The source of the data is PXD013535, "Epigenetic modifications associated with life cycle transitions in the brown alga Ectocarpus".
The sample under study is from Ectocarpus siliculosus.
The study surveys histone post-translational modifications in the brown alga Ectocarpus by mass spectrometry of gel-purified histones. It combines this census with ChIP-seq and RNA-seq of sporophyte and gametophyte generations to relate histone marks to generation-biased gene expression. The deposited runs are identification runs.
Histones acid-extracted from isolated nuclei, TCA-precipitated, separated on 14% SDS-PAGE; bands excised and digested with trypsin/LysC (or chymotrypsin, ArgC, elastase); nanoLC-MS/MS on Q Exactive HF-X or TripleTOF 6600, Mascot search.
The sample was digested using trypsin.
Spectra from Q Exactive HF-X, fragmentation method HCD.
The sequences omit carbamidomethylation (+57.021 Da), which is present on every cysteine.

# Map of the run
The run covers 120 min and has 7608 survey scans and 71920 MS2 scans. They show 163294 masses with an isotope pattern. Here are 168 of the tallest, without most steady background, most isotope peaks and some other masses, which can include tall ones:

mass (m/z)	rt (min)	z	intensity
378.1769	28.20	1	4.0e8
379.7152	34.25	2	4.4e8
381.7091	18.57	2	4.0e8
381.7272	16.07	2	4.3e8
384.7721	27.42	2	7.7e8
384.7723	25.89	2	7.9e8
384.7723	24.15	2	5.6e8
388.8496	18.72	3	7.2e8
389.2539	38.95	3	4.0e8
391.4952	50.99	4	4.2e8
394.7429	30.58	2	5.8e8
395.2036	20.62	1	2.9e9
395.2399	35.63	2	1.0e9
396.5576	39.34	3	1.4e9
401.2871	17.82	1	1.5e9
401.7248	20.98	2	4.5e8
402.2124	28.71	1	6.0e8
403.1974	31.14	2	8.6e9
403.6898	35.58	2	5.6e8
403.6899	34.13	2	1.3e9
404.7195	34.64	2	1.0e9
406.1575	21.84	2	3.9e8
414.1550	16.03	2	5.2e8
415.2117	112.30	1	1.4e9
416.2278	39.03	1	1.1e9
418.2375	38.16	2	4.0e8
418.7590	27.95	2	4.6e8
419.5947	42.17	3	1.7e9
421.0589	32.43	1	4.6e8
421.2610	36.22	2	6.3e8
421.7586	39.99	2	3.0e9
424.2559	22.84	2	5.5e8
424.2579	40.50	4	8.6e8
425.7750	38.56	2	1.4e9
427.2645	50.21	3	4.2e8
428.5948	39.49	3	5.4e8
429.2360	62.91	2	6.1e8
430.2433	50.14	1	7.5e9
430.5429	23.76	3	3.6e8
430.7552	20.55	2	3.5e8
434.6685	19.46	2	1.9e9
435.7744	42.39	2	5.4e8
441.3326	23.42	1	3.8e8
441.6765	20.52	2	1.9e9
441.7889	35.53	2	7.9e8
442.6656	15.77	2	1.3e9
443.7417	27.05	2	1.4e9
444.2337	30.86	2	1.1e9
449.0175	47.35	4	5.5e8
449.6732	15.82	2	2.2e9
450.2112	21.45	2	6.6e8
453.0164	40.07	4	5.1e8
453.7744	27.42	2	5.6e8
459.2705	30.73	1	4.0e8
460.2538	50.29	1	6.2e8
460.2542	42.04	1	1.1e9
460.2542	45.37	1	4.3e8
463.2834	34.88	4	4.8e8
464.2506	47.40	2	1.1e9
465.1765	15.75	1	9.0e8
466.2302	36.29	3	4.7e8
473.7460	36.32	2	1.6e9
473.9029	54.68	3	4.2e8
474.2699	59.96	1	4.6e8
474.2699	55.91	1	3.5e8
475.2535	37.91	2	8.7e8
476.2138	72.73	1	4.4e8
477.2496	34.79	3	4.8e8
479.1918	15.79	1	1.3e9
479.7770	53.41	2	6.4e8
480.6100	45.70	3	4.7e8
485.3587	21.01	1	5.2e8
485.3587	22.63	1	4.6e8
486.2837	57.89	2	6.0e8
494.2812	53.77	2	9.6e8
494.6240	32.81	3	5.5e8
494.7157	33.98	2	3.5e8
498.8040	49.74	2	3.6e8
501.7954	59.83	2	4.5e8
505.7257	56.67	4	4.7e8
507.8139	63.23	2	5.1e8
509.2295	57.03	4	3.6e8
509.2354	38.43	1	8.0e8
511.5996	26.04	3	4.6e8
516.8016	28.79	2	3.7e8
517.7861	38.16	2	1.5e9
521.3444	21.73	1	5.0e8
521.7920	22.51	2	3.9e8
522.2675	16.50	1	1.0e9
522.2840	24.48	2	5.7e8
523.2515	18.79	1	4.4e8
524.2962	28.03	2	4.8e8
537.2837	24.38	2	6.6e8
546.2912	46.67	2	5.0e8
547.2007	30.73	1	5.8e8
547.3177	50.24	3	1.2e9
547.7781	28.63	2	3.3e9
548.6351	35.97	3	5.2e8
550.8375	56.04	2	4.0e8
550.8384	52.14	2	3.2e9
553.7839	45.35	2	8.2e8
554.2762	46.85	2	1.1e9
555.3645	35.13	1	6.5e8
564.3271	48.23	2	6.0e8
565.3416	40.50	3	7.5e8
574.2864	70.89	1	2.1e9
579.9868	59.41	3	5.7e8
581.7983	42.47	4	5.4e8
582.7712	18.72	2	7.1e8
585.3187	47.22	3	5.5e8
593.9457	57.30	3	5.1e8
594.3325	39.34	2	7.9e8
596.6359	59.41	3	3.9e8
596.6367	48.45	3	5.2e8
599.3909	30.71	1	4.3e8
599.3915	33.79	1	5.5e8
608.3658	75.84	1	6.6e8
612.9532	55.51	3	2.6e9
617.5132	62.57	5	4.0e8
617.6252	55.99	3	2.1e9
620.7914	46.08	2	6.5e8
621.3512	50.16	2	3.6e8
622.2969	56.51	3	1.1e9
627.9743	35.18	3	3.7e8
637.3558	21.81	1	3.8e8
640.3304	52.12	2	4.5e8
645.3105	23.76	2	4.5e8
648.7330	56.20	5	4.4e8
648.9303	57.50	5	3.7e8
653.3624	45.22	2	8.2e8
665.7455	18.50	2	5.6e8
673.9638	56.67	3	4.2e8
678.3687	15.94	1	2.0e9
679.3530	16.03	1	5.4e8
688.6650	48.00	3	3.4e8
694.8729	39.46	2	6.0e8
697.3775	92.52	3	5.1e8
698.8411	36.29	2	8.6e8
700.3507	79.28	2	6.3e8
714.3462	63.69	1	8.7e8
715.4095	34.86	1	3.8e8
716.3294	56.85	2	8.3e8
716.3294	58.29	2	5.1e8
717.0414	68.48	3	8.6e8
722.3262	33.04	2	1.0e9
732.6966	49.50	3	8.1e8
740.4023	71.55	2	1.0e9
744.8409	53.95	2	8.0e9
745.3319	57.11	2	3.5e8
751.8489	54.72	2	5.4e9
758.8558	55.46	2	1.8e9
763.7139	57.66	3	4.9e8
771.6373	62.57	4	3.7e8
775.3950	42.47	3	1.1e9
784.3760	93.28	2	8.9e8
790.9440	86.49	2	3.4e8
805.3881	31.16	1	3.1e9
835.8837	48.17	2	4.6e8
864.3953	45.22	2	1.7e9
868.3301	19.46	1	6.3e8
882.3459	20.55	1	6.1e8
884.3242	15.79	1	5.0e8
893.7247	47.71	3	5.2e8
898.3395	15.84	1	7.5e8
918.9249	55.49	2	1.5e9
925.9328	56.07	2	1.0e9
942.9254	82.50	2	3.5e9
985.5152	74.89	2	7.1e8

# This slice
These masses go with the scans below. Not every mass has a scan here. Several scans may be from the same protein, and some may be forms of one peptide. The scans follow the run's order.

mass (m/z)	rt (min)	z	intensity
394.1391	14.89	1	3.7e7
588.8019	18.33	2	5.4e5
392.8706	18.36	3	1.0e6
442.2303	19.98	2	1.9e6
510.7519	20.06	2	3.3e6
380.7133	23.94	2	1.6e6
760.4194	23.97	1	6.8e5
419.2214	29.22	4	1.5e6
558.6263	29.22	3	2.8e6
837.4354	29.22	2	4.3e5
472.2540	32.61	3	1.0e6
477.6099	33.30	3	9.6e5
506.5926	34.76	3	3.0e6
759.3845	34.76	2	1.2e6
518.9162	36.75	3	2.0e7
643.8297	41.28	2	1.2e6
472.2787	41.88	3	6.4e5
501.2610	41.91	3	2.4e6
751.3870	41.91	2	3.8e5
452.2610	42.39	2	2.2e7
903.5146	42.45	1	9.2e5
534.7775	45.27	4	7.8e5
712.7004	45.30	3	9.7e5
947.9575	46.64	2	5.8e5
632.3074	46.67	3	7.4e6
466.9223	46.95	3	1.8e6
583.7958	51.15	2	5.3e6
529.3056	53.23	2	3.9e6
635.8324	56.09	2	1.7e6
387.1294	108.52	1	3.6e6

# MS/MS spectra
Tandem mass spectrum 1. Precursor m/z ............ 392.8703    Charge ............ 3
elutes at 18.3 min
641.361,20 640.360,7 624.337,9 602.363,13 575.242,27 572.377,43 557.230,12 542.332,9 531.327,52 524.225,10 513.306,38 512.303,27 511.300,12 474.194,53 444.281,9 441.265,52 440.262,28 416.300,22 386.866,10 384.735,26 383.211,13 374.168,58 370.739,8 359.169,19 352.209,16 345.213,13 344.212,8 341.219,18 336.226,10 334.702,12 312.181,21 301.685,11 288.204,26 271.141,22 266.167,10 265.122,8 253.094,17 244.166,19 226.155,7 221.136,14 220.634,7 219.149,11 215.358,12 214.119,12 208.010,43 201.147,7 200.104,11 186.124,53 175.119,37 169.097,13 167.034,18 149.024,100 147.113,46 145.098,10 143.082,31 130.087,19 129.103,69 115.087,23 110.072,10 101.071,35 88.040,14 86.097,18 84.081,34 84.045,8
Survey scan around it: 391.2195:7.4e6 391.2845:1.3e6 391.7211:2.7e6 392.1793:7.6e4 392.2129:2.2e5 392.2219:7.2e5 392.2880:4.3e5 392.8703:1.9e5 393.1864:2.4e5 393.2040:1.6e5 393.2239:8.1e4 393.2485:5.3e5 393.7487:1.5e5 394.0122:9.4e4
Fragment matches: 175.119 [y1+ +R], 288.204 [y2+ +L], 416.300 [y3+ +K], 531.327 [y4+ +D], 266.167 [y4++], 602.363 [y5+ +A], 301.685 [y5++], 352.209 [y6++ +T], 359.169 [b3+ +RSD], 474.194 [b4+ +D], 575.242 [b5+ +T], 557.230 [b5-H2O+], 386.866 [prec-H2O+++], 84.081 [imm K-NH3], 86.097 [imm L/I], 88.040 [imm D]
What it could be:
1. RSDDTADKLR (confidence 99%)

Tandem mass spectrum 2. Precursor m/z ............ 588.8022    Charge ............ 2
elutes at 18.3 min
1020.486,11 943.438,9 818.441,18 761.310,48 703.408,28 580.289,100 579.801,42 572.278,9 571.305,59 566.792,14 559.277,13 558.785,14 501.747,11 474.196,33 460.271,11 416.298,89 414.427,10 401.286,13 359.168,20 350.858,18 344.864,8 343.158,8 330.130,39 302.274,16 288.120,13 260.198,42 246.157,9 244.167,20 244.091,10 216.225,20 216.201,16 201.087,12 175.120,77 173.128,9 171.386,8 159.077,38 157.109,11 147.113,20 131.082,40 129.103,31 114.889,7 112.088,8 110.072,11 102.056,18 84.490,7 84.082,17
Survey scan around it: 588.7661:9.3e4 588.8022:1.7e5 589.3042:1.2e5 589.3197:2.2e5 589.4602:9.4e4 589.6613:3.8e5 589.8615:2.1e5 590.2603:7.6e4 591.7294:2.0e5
The same neutral mass as scan 1, at another charge and at about the same time. The peaks in common include scan 1's b3+, b4+, y1+ and y3+.
Fragment matches: 175.120 [y1+ +R], 416.298 [y3+ +KL], 703.408 [y6+ +TAD], 818.441 [y7+ +D], 1020.486 [y9+ +SD], 359.168 [b3+ +RSD], 474.196 [b4+ +D], 288.120 [b5++ +T], 761.310 [b7+ +AD], 501.747 [b9++ +KL], 157.109 [y1-H2O+], 579.801 [prec-H2O++], 580.289 [prec-NH3++], 84.082 [imm K-NH3], 112.088 [imm R-NH3]
What it could be:
1. RSDDTADKLR (confidence 99%)

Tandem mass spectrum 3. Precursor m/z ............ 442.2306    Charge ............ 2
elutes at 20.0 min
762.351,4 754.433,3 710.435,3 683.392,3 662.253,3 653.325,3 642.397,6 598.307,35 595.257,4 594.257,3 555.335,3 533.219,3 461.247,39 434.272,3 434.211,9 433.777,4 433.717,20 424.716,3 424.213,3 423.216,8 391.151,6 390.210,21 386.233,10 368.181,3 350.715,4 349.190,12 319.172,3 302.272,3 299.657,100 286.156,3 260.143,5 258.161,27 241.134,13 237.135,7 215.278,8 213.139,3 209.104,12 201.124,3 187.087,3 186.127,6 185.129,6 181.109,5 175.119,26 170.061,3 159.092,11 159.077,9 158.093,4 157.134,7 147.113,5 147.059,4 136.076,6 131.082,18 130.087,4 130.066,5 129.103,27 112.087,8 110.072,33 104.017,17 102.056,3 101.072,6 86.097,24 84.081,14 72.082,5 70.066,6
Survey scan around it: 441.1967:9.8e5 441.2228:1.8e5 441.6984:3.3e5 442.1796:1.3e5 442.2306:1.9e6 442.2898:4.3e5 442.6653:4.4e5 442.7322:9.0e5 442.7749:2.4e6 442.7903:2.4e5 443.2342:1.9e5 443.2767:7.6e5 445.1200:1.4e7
Fragment matches: 175.119 [y1+ +R], 319.172 [y3+ +SG], 390.210 [y4+ +A], 461.247 [y5+ +A], 598.307 [y6+ +H], 299.657 [y6++], 349.190 [y7++ +V], 286.156 [b2+ +WV], 423.216 [b3+ +H], 158.093 [y1-NH3+], 258.161 [a2+], 433.717 [prec-NH3++], 131.082 [int. AS-CO], 159.077 [int. AS], 181.109 [int. HA-CO], 209.104 [int. HA], 237.135 [int. VH], 72.082 [imm V], 110.072 [imm H], 112.087 [imm R-NH3], 159.092 [imm W]
What it could be:
1. WVHAASGR (confidence 99%)

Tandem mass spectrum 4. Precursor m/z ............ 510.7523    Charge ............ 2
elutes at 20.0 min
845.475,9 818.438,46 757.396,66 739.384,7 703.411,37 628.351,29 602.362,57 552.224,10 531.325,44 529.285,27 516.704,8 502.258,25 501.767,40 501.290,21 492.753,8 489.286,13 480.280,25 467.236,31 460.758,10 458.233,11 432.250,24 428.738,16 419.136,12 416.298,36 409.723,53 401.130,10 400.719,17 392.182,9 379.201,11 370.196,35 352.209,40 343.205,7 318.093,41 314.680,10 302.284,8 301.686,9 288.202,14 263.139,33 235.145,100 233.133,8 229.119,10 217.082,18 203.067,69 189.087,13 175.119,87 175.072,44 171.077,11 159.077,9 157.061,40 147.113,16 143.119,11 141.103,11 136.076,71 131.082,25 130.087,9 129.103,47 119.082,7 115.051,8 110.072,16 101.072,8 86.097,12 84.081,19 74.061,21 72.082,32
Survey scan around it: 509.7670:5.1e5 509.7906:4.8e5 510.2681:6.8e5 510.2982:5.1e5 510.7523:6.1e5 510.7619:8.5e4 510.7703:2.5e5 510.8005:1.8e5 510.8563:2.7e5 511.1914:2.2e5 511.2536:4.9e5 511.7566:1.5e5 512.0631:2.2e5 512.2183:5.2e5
Against scan 1, the neutral mass is about 156.10 Da lighter. The peaks in common include scan 1's y1+, y2+, y3+, y4+, y5+, y5++ and y6++. Shifted by that mass: that scan's b3+ to 203.067 (b2+ here), b4+ to 318.093 (b3+ here).
Fragment matches: 175.119 [y1+ +R], 288.202 [y2+ +L], 416.298 [y3+ +K], 531.325 [y4+ +D], 602.362 [y5+ +A], 301.686 [y5++], 703.411 [y6+ +T], 352.209 [y6++], 818.438 [y7+ +D], 409.723 [y7++], 467.236 [y8++ +D], 203.067 [b2+ +SD], 318.093 [b3+ +D], 343.205 [y6-H2O++], 400.719 [y7-H2O++], 458.233 [y8-H2O++], 401.130 [b4-H2O+], 175.072 [a2+], 189.087 [int. DT-CO], 217.082 [int. DT], 74.061 [imm T], 84.081 [imm K-NH3], 86.097 [imm L/I]
What it could be:
1. SDDTADKLR (confidence 99%)

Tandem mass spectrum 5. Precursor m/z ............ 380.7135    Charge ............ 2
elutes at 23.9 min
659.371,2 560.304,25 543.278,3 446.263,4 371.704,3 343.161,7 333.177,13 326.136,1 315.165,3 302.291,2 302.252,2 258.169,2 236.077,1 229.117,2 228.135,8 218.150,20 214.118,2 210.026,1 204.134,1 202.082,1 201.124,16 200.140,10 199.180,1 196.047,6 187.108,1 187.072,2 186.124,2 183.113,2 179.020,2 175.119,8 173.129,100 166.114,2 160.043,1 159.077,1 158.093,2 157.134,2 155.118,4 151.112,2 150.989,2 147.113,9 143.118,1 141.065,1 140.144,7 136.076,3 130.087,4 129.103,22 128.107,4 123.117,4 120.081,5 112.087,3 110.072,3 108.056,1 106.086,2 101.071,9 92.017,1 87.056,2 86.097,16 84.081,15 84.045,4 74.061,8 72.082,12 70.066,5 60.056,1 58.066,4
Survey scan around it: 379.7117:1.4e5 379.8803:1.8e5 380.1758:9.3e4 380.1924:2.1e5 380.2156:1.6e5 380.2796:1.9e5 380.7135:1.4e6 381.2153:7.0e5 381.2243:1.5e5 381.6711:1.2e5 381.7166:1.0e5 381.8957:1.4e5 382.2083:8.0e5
Fragment matches: 147.113 [y1+ +K], 218.150 [y2+ +A], 333.177 [y3+ +D], 446.263 [y4+ +I], 560.304 [y5+ +N], 659.371 [y6+ +V], 201.124 [b2+ +TV], 315.165 [b3+ +N], 543.278 [b5+ +ID], 129.103 [y1-H2O+], 130.087 [y1-NH3+], 200.140 [y2-H2O+], 183.113 [b2-H2O+], 74.061 [a1+], 173.129 [a2+], 159.077 [int. DA-CO], 186.124 [int. VN-CO], 187.072 [int. DA], 214.118 [int. VN], 228.135 [int. NI], 229.117 [int. ID], 343.161 [int. NID], 72.082 [imm V], 84.081 [imm K-NH3], 86.097 [imm L/I], 87.056 [imm N]
What it could be:
1. TVNIDAK (confidence 99%)

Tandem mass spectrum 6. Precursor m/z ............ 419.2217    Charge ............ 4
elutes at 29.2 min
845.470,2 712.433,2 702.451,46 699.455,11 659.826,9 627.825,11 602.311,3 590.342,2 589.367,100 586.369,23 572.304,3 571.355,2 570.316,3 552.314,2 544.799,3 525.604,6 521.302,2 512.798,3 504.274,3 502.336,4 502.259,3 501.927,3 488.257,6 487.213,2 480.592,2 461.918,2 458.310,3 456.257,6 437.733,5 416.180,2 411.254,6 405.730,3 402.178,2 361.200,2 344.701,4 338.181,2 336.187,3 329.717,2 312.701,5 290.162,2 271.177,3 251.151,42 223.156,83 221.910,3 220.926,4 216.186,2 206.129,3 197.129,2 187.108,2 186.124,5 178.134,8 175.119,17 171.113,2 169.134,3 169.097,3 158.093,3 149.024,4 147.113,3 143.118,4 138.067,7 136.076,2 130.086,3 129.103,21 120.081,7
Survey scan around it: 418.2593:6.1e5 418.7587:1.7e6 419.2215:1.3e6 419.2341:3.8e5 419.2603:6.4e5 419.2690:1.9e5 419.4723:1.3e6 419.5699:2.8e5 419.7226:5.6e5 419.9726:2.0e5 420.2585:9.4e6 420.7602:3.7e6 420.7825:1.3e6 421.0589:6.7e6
Fragment matches: 175.119 [y1+ +R], 344.701 [y5++], 437.733 [y7++ +GE], 488.257 [y8++ +T], 544.799 [y9++ +I], 602.311 [y10++ +D], 659.826 [y11++ +D], 501.927 [y13+++ +GK], 525.604 [y14+++ +A], 171.113 [b2+ +VA], 158.093 [y1-NH3+], 312.701 [y5-CH4SO++], 336.187 [y5-NH3++], 405.730 [y7-CH4SO++], 456.257 [y8-CH4SO++], 512.798 [y9-CH4SO++], 570.316 [y10-CH4SO++], 627.825 [y11-CH4SO++], 143.118 [a2+], 502.259 [y13+++ M+1]
What it could be:
1. VAGKDDITGEPLM[Oxidation]RR (confidence 90%)

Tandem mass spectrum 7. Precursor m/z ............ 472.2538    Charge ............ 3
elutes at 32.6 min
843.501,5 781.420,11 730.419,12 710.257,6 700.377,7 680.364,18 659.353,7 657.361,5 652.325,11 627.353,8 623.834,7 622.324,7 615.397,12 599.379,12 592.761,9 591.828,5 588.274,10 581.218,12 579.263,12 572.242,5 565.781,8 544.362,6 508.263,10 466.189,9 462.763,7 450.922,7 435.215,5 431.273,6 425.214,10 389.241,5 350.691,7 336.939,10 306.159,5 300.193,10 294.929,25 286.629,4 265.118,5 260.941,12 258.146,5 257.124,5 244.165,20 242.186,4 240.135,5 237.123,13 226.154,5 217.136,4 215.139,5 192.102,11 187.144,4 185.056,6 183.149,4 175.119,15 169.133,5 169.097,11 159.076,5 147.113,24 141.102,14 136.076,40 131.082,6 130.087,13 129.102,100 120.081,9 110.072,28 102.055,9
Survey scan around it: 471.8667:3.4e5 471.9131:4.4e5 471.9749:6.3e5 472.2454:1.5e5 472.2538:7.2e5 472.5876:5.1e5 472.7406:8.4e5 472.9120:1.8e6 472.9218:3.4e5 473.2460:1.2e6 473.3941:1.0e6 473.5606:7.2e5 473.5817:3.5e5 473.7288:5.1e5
Fragment matches: 147.113 [y1+ +K], 431.273 [y3+ +QR], 544.362 [y4+ +L], 615.397 [y5+ +A], 730.419 [y6+ +D], 843.501 [y7+ +L], 623.834 [y11++], 659.353 [y12++ +A], 169.097 [b2+ +PA], 425.214 [b5+ +GQA], 572.242 [b6+ +M[Oxidation]], 129.102 [y1-H2O+], 130.087 [y1-NH3+], 627.353 [y12-CH4SO++], 141.102 [a2+], 450.922 [prec-CH4SO+++]
What it could be:
1. PAGQAM[Oxidation]LDALQRK (confidence 99%)

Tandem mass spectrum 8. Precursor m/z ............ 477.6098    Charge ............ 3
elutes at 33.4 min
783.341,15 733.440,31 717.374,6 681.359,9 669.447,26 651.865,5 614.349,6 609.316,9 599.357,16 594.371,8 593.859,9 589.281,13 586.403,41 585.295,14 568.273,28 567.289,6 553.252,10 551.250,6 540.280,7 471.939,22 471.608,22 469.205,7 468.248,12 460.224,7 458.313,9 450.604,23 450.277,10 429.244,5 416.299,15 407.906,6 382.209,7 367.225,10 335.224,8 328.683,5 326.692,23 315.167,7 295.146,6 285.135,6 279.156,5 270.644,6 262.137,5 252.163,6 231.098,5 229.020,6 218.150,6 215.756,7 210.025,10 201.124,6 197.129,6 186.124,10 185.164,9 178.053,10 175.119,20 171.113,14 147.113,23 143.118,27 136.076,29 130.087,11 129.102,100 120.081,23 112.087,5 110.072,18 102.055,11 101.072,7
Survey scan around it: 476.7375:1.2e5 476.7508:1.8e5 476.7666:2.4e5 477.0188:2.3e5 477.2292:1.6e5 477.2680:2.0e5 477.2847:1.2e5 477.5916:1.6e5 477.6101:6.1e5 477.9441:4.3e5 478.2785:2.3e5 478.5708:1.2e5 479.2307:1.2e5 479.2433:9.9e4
Fragment matches: 147.113 [y1+ +K], 416.299 [y3+ +IR], 586.403 [y5+ +GI], 733.440 [y6+ +M[Oxidation]], 367.225 [y6++], 594.371 [y10++], 585.295 [b5+], 129.102 [y1-H2O+], 130.087 [y1-NH3+], 335.224 [y6-CH4SO++], 469.205 [b4-NH3+], 567.289 [b5-H2O+], 568.273 [b5-NH3+], 681.359 [b6-NH3+], 101.072 [a1+], 471.608 [prec-H2O+++], 471.939 [prec-NH3+++], 112.087 [imm R-NH3]
What it could be:
1. QDKNVIM[Oxidation]GIIRK (confidence 99%)

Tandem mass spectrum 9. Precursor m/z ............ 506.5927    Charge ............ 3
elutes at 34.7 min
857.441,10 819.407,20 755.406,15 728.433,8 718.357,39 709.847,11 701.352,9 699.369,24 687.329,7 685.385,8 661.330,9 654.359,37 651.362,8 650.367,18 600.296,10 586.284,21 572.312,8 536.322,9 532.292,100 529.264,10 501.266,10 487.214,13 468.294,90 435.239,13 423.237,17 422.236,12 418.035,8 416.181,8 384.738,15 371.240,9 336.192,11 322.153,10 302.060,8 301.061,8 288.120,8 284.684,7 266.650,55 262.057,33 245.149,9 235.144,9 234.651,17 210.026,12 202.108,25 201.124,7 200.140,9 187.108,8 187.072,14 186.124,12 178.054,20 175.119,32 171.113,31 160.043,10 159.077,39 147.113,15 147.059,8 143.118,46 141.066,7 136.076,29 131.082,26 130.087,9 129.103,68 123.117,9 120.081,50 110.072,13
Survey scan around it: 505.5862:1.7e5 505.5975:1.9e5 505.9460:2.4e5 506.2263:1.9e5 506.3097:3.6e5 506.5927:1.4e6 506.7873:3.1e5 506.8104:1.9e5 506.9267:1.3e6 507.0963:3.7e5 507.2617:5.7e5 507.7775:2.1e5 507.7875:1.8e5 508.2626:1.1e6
Compared with scan 6, this peptide measures about 156.10 Da lighter. The peaks in common include that scan's b2+ and y1+. Shifted by that mass, divided by the ion's charge: that scan's y5++ to 266.650 (y4++ here).
Fragment matches: 175.119 [y1+ +R], 322.153 [y2+ +M[Oxidation]], 435.239 [y3+ +L], 532.292 [y4+ +P], 266.650 [y4++], 661.330 [y5+ +E], 718.357 [y6+ +G], 819.407 [y7+ +T], 709.847 [y13++], 171.113 [b2+ +VA], 586.284 [b6+], 699.369 [b7+ +I], 857.441 [b9+ +TG], 371.240 [y3-CH4SO+], 468.294 [y4-CH4SO+], 234.651 [y4-CH4SO++], 654.359 [y6-CH4SO+], 755.406 [y7-CH4SO+], 143.118 [a2+], 200.140 [a3+], 288.120 [int. TGE], 416.181 [int. GKDD]
What it could be:
1. VAGKDDITGEPLM[Oxidation]R (confidence 99%)

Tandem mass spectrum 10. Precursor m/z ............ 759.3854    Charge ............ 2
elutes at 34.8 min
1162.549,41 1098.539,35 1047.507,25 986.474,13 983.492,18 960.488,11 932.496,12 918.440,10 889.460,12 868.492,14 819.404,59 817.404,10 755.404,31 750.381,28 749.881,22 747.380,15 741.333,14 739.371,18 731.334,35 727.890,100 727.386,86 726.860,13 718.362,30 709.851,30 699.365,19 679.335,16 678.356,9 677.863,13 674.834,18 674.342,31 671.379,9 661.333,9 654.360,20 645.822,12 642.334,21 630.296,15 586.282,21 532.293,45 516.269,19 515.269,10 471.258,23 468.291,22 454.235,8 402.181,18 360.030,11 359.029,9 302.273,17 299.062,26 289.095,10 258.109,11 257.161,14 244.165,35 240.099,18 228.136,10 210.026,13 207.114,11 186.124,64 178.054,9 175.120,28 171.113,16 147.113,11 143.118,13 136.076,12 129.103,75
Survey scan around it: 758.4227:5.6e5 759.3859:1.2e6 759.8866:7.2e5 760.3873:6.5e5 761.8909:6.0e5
Same neutral mass as scan 9, at another charge and at about the same time. Recurring here: scan 9's b6+, b7+, y1+, y4+, y5+, y6+, y7+ and y13++.
Fragment matches: 175.120 [y1+ +R], 532.293 [y4+ +PLM[Oxidation]], 661.333 [y5+ +E], 718.362 [y6+ +G], 819.404 [y7+ +T], 932.496 [y8+ +I], 1047.507 [y9+ +D], 1162.549 [y10+ +D], 645.822 [y11++ +K], 674.342 [y12++ +G], 709.851 [y13++ +A], 171.113 [b2+ +VA], 228.136 [b3+ +G], 471.258 [b5+ +KD], 586.282 [b6+ +D], 699.365 [b7+ +I], 986.474 [b10+ +TGE], 468.291 [y4-CH4SO+], 515.269 [y4-NH3+], 654.360 [y6-CH4SO+], 755.404 [y7-CH4SO+], 868.492 [y8-CH4SO+], 1098.539 [y10-CH4SO+], 642.334 [y12-CH4SO++], 454.235 [b5-NH3+], 143.118 [a2+], 727.386 [prec-CH4SO++], 750.381 [prec-H2O++], 257.161 [int. AGK], 727.890 [prec-CH4SO++ M+1]
What it could be:
1. VAGKDDITGEPLM[Oxidation]R (confidence 99%)

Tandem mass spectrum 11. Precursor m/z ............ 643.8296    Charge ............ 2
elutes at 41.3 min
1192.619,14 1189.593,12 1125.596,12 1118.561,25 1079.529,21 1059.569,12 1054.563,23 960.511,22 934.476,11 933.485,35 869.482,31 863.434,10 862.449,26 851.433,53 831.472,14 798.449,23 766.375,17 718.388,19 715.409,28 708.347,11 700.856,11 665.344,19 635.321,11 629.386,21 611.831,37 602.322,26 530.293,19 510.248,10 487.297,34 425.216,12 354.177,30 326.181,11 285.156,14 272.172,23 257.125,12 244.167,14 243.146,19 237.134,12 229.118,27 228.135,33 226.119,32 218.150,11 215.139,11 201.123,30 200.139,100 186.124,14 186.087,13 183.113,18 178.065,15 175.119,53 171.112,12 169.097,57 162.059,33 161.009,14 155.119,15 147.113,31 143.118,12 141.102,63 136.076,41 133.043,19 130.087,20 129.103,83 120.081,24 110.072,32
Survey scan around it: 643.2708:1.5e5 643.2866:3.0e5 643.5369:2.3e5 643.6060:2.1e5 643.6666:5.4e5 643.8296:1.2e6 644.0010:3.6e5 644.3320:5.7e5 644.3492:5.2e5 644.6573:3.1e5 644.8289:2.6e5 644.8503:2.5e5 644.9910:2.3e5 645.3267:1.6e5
Against scan 7, the neutral mass is about 128.09 Da lighter. Recurring here: that scan's b2+ and b5+. Moved by the same mass: scan 7's y5+ to 487.297 (y4+ here), y6+ to 602.322 (y5+ here), y7+ to 715.409 (y6+ here).
Fragment matches: 175.119 [y1+ +R], 487.297 [y4+ +ALQ], 602.322 [y5+ +D], 715.409 [y6+ +L], 862.449 [y7+ +M[Oxidation]], 933.485 [y8+ +A], 1118.561 [y10+ +GQ], 1189.593 [y11+ +A], 169.097 [b2+ +PA], 226.119 [b3+ +G], 354.177 [b4+ +Q], 425.216 [b5+ +A], 798.449 [y7-CH4SO+], 869.482 [y8-CH4SO+], 1054.563 [y10-CH4SO+], 1125.596 [y11-CH4SO+], 141.102 [a2+], 326.181 [a4+], 611.831 [prec-CH4SO++], 635.321 [prec-NH3++], 257.125 [int. AGQ]
What it could be:
1. PAGQAM[Oxidation]LDALQR (confidence 99%)

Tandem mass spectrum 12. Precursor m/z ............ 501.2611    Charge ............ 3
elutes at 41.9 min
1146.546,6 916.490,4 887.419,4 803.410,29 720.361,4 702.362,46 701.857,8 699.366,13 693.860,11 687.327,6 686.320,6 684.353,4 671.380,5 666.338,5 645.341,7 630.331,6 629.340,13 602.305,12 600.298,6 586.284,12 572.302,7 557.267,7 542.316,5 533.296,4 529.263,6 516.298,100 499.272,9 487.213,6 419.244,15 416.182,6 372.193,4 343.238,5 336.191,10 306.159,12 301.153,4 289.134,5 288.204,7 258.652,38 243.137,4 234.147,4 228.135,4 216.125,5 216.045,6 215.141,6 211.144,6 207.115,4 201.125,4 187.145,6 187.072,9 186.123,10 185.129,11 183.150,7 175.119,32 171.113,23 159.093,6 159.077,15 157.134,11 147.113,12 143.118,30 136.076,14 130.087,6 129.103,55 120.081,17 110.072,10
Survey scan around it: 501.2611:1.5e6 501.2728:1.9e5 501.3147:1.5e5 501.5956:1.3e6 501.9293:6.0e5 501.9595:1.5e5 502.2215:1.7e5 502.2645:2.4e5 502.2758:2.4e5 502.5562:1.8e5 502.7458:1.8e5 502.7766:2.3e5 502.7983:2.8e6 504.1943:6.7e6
Relative to scan 10, the neutral mass is about 15.99 Da lighter. Shared peaks include that scan's b2+, b3+, b6+, b7+ and y1+. Shifted by that mass: that scan's y4+ to 516.298, y5+ to 645.341, y6+ to 702.362, y7+ to 803.410, y8+ to 916.490.
Fragment matches: 175.119 [y1+ +R], 306.159 [y2+ +M], 419.244 [y3+ +L], 516.298 [y4+ +P], 258.652 [y4++], 645.341 [y5+ +E], 702.362 [y6+ +G], 803.410 [y7+ +T], 916.490 [y8+ +I], 1146.546 [y10+ +DD], 666.338 [y12++ +GK], 701.857 [y13++ +A], 171.113 [b2+ +VA], 228.135 [b3+ +G], 586.284 [b6+ +KDD], 699.366 [b7+ +I], 289.134 [y2-NH3+], 499.272 [y4-NH3+], 684.353 [y6-H2O+], 143.118 [a2+], 159.077 [int. TG], 183.150 [int. PL-CO], 186.123 [int. GK], 187.072 [int. GE], 187.145 [int. IT-CO], 211.144 [int. PL], 215.141 [int. IT], 301.153 [int. GKD]
What it could be:
1. VAGKDDITGEPLMR (confidence 99%)

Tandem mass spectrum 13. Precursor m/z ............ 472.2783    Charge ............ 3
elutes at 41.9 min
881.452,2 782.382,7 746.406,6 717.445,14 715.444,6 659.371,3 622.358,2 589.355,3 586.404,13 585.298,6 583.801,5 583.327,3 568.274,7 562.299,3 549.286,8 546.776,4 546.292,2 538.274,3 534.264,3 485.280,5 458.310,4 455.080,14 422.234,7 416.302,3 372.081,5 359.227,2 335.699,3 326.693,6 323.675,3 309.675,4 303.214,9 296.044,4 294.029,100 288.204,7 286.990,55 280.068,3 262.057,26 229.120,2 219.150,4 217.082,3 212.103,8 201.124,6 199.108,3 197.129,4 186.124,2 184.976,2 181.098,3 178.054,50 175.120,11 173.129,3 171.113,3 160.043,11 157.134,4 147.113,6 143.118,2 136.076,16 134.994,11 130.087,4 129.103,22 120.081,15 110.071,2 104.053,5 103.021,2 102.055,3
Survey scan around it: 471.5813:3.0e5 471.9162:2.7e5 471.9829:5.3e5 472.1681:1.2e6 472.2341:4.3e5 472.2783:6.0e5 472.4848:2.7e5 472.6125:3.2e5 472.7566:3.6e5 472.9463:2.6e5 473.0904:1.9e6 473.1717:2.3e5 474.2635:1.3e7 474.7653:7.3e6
Compared with scan 8, this peptide measures about 15.99 Da lighter. Shared peaks include that scan's b5+, y1+, y3+ and y5+. Shifted by that mass, divided by the ion's charge: scan 8's y6+ to 717.445, y6++ to 359.227.
Fragment matches: 147.113 [y1+ +K], 303.214 [y2+ +R], 416.302 [y3+ +I], 586.404 [y5+ +GI], 717.445 [y6+ +M], 359.227 [y6++], 585.298 [b5+], 129.103 [y1-H2O+], 130.087 [y1-NH3+], 568.274 [b5-NH3+], 104.053 [imm M]
What it could be:
1. QDKNVIMGIIRK (confidence 90%)

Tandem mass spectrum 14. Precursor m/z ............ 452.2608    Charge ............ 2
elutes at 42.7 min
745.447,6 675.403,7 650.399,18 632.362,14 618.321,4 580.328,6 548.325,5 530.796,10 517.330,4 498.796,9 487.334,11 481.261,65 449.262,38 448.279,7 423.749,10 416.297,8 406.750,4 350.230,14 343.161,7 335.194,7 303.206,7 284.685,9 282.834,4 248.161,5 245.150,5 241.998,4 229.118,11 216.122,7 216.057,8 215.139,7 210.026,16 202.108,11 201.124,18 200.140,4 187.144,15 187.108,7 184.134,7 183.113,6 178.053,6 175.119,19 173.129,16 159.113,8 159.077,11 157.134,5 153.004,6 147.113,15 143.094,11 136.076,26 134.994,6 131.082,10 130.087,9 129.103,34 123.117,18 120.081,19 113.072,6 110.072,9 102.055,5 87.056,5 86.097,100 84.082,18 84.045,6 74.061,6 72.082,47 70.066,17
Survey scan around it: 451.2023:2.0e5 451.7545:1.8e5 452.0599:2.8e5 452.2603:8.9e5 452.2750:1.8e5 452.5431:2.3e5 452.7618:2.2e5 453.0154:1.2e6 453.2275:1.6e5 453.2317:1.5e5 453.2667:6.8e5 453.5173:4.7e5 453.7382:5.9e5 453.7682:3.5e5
Fragment matches: 147.113 [y1+ +K], 248.161 [y2+ +T], 335.194 [y3+ +S], 448.279 [y4+ +L], 675.403 [y6+ +NI], 229.118 [b2+ +LD], 343.161 [b3+ +N], 129.103 [y1-H2O+], 130.087 [y1-NH3+], 201.124 [a2+], 74.061 [imm T], 84.082 [imm K-NH3], 86.097 [imm L/I], 87.056 [imm N]
What it could be:
1. LDNILSTK (confidence 99%)

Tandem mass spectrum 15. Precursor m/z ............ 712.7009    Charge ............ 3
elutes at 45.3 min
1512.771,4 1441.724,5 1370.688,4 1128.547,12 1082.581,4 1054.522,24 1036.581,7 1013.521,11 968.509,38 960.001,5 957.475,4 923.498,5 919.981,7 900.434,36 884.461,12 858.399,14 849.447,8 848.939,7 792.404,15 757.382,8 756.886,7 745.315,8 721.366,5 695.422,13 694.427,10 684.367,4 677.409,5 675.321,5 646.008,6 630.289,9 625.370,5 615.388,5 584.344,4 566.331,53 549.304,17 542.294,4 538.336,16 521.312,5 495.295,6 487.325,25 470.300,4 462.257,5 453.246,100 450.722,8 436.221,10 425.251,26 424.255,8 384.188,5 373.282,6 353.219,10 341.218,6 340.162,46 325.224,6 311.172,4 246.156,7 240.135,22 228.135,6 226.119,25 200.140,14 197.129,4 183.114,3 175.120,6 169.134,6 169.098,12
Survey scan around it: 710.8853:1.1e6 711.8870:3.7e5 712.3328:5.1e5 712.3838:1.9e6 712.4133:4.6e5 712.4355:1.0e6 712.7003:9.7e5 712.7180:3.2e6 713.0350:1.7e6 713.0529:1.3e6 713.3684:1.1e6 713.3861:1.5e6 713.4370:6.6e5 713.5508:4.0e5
Fragment matches: 175.120 [y1+ +R], 630.289 [y4+ +YYE], 745.315 [y5+ +D], 858.399 [y6+ +I], 957.475 [y7+ +V], 1054.522 [y8+ +P], 1082.581 [b9+]
What it could be:
1. LKAFHQQTQPVIDYYER (confidence 90%)

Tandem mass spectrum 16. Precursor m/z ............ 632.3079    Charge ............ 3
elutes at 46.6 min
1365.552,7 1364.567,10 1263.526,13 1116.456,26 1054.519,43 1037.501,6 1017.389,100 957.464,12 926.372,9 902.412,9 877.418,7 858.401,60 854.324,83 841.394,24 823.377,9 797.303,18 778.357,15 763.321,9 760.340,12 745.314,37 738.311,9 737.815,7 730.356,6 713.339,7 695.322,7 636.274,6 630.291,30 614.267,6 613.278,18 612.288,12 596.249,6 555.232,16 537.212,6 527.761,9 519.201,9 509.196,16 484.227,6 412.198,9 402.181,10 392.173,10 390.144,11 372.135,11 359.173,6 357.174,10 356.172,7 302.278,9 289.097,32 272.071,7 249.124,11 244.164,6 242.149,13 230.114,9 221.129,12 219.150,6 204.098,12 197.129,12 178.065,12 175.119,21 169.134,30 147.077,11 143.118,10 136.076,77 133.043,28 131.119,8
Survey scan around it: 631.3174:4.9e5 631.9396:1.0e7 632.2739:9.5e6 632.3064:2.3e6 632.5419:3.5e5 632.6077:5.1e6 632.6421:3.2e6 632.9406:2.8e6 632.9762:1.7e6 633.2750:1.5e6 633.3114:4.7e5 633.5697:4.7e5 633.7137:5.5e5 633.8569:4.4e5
Relative to scan 15, this peptide measures about 241.18 Da lighter. Shared peaks include that scan's y1+, y4+, y5+, y6+, y7+ and y8+. Shifted by that mass: that scan's b9+ to 841.394 (b7+ here).
Fragment matches: 175.119 [y1+ +R], 630.291 [y4+ +YYE], 745.314 [y5+ +D], 858.401 [y6+ +I], 957.464 [y7+ +V], 1054.519 [y8+ +P], 527.761 [y8++], 356.172 [b3+ +AFH], 484.227 [b4+ +Q], 612.288 [b5+ +Q], 713.339 [b6+ +T], 357.174 [b6++], 841.394 [b7+ +Q], 1037.501 [b9+ +PV], 695.322 [b6-H2O+], 823.377 [b7-H2O+], 412.198 [b7-H2O++], 136.076 [imm Y]
What it could be:
1. AFHQQTQPVIDYYER (confidence 99%)

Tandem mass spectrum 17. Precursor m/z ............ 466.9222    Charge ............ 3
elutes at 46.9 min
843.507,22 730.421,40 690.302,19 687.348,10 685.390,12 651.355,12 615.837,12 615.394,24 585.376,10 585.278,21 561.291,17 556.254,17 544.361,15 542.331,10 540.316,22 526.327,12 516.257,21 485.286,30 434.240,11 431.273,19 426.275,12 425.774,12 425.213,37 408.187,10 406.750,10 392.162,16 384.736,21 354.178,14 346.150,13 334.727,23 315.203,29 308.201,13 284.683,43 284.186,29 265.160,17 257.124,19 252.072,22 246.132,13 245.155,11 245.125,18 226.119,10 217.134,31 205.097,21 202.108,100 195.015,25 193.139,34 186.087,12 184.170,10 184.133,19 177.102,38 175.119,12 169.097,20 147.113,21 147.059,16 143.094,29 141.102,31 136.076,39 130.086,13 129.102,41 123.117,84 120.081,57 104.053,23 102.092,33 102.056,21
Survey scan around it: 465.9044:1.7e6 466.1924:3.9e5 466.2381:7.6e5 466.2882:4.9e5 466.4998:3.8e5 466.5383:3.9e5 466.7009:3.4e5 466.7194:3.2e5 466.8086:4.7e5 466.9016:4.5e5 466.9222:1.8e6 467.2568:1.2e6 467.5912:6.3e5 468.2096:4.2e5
Against scan 7, this peptide measures about 15.99 Da lighter. The peaks in common include that scan's b2+, b5+, y1+, y3+, y4+, y5+, y6+ and y7+. Shifted by that mass, divided by the ion's charge: that scan's b6+ to 556.254, y11++ to 615.837, y12++ to 651.355.
Fragment matches: 147.113 [y1+ +K], 431.273 [y3+ +QR], 544.361 [y4+ +L], 615.394 [y5+ +A], 308.201 [y5++], 730.421 [y6+ +D], 843.507 [y7+ +L], 615.837 [y11++], 651.355 [y12++ +A], 169.097 [b2+ +PA], 226.119 [b3+ +G], 354.178 [b4+ +Q], 425.213 [b5+ +A], 556.254 [b6+ +M], 129.102 [y1-H2O+], 130.086 [y1-NH3+], 408.187 [b5-NH3+], 141.102 [a2+], 257.124 [int. AGQ], 104.053 [imm M]
What it could be:
1. PAGQAMLDALQRK (confidence 99%)

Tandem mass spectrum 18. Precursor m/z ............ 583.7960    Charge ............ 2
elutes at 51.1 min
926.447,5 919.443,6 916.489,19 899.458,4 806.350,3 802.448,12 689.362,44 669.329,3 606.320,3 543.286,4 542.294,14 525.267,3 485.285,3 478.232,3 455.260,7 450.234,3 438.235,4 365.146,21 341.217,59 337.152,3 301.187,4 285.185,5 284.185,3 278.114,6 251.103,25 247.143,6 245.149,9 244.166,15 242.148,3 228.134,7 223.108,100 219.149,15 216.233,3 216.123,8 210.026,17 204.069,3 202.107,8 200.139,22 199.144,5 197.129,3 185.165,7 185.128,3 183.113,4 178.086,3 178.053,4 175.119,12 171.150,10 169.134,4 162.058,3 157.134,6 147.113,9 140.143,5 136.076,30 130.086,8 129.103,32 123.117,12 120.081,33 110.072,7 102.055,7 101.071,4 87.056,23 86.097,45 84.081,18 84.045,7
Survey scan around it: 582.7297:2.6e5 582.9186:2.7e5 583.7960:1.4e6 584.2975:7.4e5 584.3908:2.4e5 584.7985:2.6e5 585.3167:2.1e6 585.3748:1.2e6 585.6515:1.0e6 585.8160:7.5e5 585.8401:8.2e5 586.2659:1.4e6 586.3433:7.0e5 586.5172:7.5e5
Fragment matches: 147.113 [y1+ +K], 244.166 [y2+ +P], 341.217 [y3+ +P], 455.260 [y4+ +N], 542.294 [y5+ +S], 689.362 [y6+ +F], 802.448 [y7+ +I], 916.489 [y8+ +N], 251.103 [b2+ +SY], 365.146 [b3+ +N], 478.232 [b4+ +I], 129.103 [y1-H2O+], 130.086 [y1-NH3+], 438.235 [y4-NH3+], 525.267 [y5-NH3+], 899.458 [y8-NH3+], 450.234 [y8-NH3++], 223.108 [a2+], 337.152 [a3+], 200.139 [int. NI-CO], 228.134 [int. NI], 278.114 [int. YN], 84.081 [imm K-NH3], 86.097 [imm L/I], 87.056 [imm N], 120.081 [imm F], 136.076 [imm Y]
What it could be:
1. SYNIFSNPPK (confidence 99%)

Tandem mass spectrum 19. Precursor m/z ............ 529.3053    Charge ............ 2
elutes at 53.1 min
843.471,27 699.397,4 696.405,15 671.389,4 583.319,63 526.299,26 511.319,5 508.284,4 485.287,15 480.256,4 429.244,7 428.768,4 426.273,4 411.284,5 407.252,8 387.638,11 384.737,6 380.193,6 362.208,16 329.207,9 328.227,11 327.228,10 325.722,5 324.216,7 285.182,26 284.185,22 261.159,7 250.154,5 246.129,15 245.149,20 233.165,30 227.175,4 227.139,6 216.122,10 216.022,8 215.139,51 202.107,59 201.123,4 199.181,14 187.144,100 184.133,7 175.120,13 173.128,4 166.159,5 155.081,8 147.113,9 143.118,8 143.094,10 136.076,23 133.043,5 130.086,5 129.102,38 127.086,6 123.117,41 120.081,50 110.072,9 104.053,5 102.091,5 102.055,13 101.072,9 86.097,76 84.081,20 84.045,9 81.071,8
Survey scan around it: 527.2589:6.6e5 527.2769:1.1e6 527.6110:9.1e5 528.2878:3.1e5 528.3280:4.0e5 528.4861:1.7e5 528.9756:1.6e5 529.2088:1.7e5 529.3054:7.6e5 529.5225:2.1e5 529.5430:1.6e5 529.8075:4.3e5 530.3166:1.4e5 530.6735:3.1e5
Fragment matches: 147.113 [y1+ +K], 429.244 [y5+], 526.299 [y6+ +P], 583.319 [y7+ +G], 696.405 [y8+ +I], 843.471 [y9+ +F], 215.139 [b2+ +TI], 362.208 [b3+ +F], 129.102 [y1-H2O+], 130.086 [y1-NH3+], 187.144 [a2+], 127.086 [int. GP-CO], 155.081 [int. GP], 233.165 [int. IF-CO], 261.159 [int. IF], 380.193 [int. PPGAG], 84.081 [imm K-NH3], 86.097 [imm L/I], 120.081 [imm F]
What it could be:
1. TIFIGPPGAGK (confidence 99%)

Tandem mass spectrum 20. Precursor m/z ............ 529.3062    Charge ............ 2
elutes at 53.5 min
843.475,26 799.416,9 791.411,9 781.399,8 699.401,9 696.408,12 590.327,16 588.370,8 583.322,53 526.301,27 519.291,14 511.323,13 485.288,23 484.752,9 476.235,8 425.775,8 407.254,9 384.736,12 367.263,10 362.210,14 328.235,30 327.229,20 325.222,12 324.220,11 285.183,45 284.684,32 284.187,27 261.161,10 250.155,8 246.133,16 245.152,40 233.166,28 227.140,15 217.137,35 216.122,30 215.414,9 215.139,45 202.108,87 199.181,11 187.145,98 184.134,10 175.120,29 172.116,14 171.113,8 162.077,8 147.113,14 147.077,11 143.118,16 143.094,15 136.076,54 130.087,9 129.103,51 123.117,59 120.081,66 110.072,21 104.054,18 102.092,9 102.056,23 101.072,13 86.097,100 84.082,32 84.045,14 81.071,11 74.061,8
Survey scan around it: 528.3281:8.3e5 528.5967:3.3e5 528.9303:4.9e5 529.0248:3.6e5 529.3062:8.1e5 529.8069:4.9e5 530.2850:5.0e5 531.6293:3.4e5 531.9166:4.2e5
The same precursor as scan 19 and at about the same time. Recurring here: scan 19's b2+, b3+, y1+, y6+, y7+, y8+ and y9+.
Fragment matches: 147.113 [y1+ +K], 526.301 [y6+], 583.322 [y7+ +G], 696.408 [y8+ +I], 843.475 [y9+ +F], 215.139 [b2+ +TI], 362.210 [b3+ +F], 129.103 [y1-H2O+], 130.087 [y1-NH3+], 74.061 [a1+], 187.145 [a2+], 84.082 [imm K-NH3], 86.097 [imm L/I], 120.081 [imm F]
What it could be:
1. TIFIGPPGAGK (confidence 99%)

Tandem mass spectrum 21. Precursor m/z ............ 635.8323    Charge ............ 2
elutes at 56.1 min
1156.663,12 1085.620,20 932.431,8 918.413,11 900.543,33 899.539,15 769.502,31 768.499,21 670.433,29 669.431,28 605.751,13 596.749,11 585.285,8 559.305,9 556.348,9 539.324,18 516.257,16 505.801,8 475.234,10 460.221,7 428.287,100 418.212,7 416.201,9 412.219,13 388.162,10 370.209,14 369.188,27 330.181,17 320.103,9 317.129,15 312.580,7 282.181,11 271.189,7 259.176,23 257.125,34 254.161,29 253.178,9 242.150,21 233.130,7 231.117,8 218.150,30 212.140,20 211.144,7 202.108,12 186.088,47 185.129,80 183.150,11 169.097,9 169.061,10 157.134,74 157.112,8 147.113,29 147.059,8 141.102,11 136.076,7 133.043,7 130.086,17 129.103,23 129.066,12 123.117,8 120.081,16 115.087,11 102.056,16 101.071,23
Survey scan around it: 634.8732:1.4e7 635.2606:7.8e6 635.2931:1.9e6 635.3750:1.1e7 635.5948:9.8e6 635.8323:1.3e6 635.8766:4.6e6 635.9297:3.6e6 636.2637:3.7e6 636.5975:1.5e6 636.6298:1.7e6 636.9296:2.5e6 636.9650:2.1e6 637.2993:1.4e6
Fragment matches: 169.097 [b2+ +PA], 141.102 [a2+], 101.071 [imm Q]
What it could be:
1. PAGQAMLDALQR (confidence 60%)
Probable second peptide in the scan: IAGQMVLQPIAK [z=2] - 147.113 [y1+], 185.129 [b2+], 218.150 [y2+], 242.150 [b3+], 370.209 [b4+], 428.287 [y4+], 556.348 [y5+], 669.431 [y6+], 768.499 [y7+], 899.539 [y8+]

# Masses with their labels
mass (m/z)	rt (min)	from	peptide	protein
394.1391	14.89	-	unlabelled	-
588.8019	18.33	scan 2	RSDDTADKLR	adenylate
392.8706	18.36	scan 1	RSDDTADKLR	adenylate
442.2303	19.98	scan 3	WVHAASGR	adenylate
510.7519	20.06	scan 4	SDDTADKLR	adenylate
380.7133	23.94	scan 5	TVNIDAK	adenylate
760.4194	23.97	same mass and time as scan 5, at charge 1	TVNIDAK	adenylate
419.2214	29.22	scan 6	VAGKDDITGEPLM[Oxidation]RR	adenylate
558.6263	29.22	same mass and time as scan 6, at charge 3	VAGKDDITGEPLM[Oxidation]RR	adenylate
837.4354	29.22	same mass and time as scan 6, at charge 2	VAGKDDITGEPLM[Oxidation]RR	adenylate
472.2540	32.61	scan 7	PAGQAM[Oxidation]LDALQRK	adenylate
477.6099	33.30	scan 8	QDKNVIM[Oxidation]GIIRK	adenylate
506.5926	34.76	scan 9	VAGKDDITGEPLM[Oxidation]R	adenylate
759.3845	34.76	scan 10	VAGKDDITGEPLM[Oxidation]R	adenylate
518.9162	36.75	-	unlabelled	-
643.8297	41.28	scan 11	PAGQAM[Oxidation]LDALQR	adenylate
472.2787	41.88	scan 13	QDKNVIMGIIRK	adenylate
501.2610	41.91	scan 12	VAGKDDITGEPLMR	adenylate
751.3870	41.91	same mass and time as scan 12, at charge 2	VAGKDDITGEPLMR	adenylate
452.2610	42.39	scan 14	LDNILSTK	adenylate
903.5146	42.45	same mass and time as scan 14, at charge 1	LDNILSTK	adenylate
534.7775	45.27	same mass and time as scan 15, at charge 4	LKAFHQQTQPVIDYYER	adenylate
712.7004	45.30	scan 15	LKAFHQQTQPVIDYYER	adenylate
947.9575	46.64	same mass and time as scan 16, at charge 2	AFHQQTQPVIDYYER	adenylate
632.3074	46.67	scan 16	AFHQQTQPVIDYYER	adenylate
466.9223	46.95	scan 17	PAGQAMLDALQRK	adenylate
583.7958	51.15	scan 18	SYNIFSNPPK	adenylate
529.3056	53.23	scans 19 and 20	TIFIGPPGAGK	adenylate
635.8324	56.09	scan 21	PAGQAMLDALQR (uncertain)	adenylate, if the peptide is right
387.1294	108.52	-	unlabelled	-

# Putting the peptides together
- Scans 1, 2, 3, 4, 5, 6, 7, 8, 9, 10, 11, 12, 13, 14, 15, 16, 17, 18, 19 and 20: 14 peptides of Adenylate kinase (adenylate, D7FV44). These scans cover residues 2-14, 25-35, 118-125, 150-191, 194-210 and 214-232 of its 239 residues. Scan 21 may belong here too.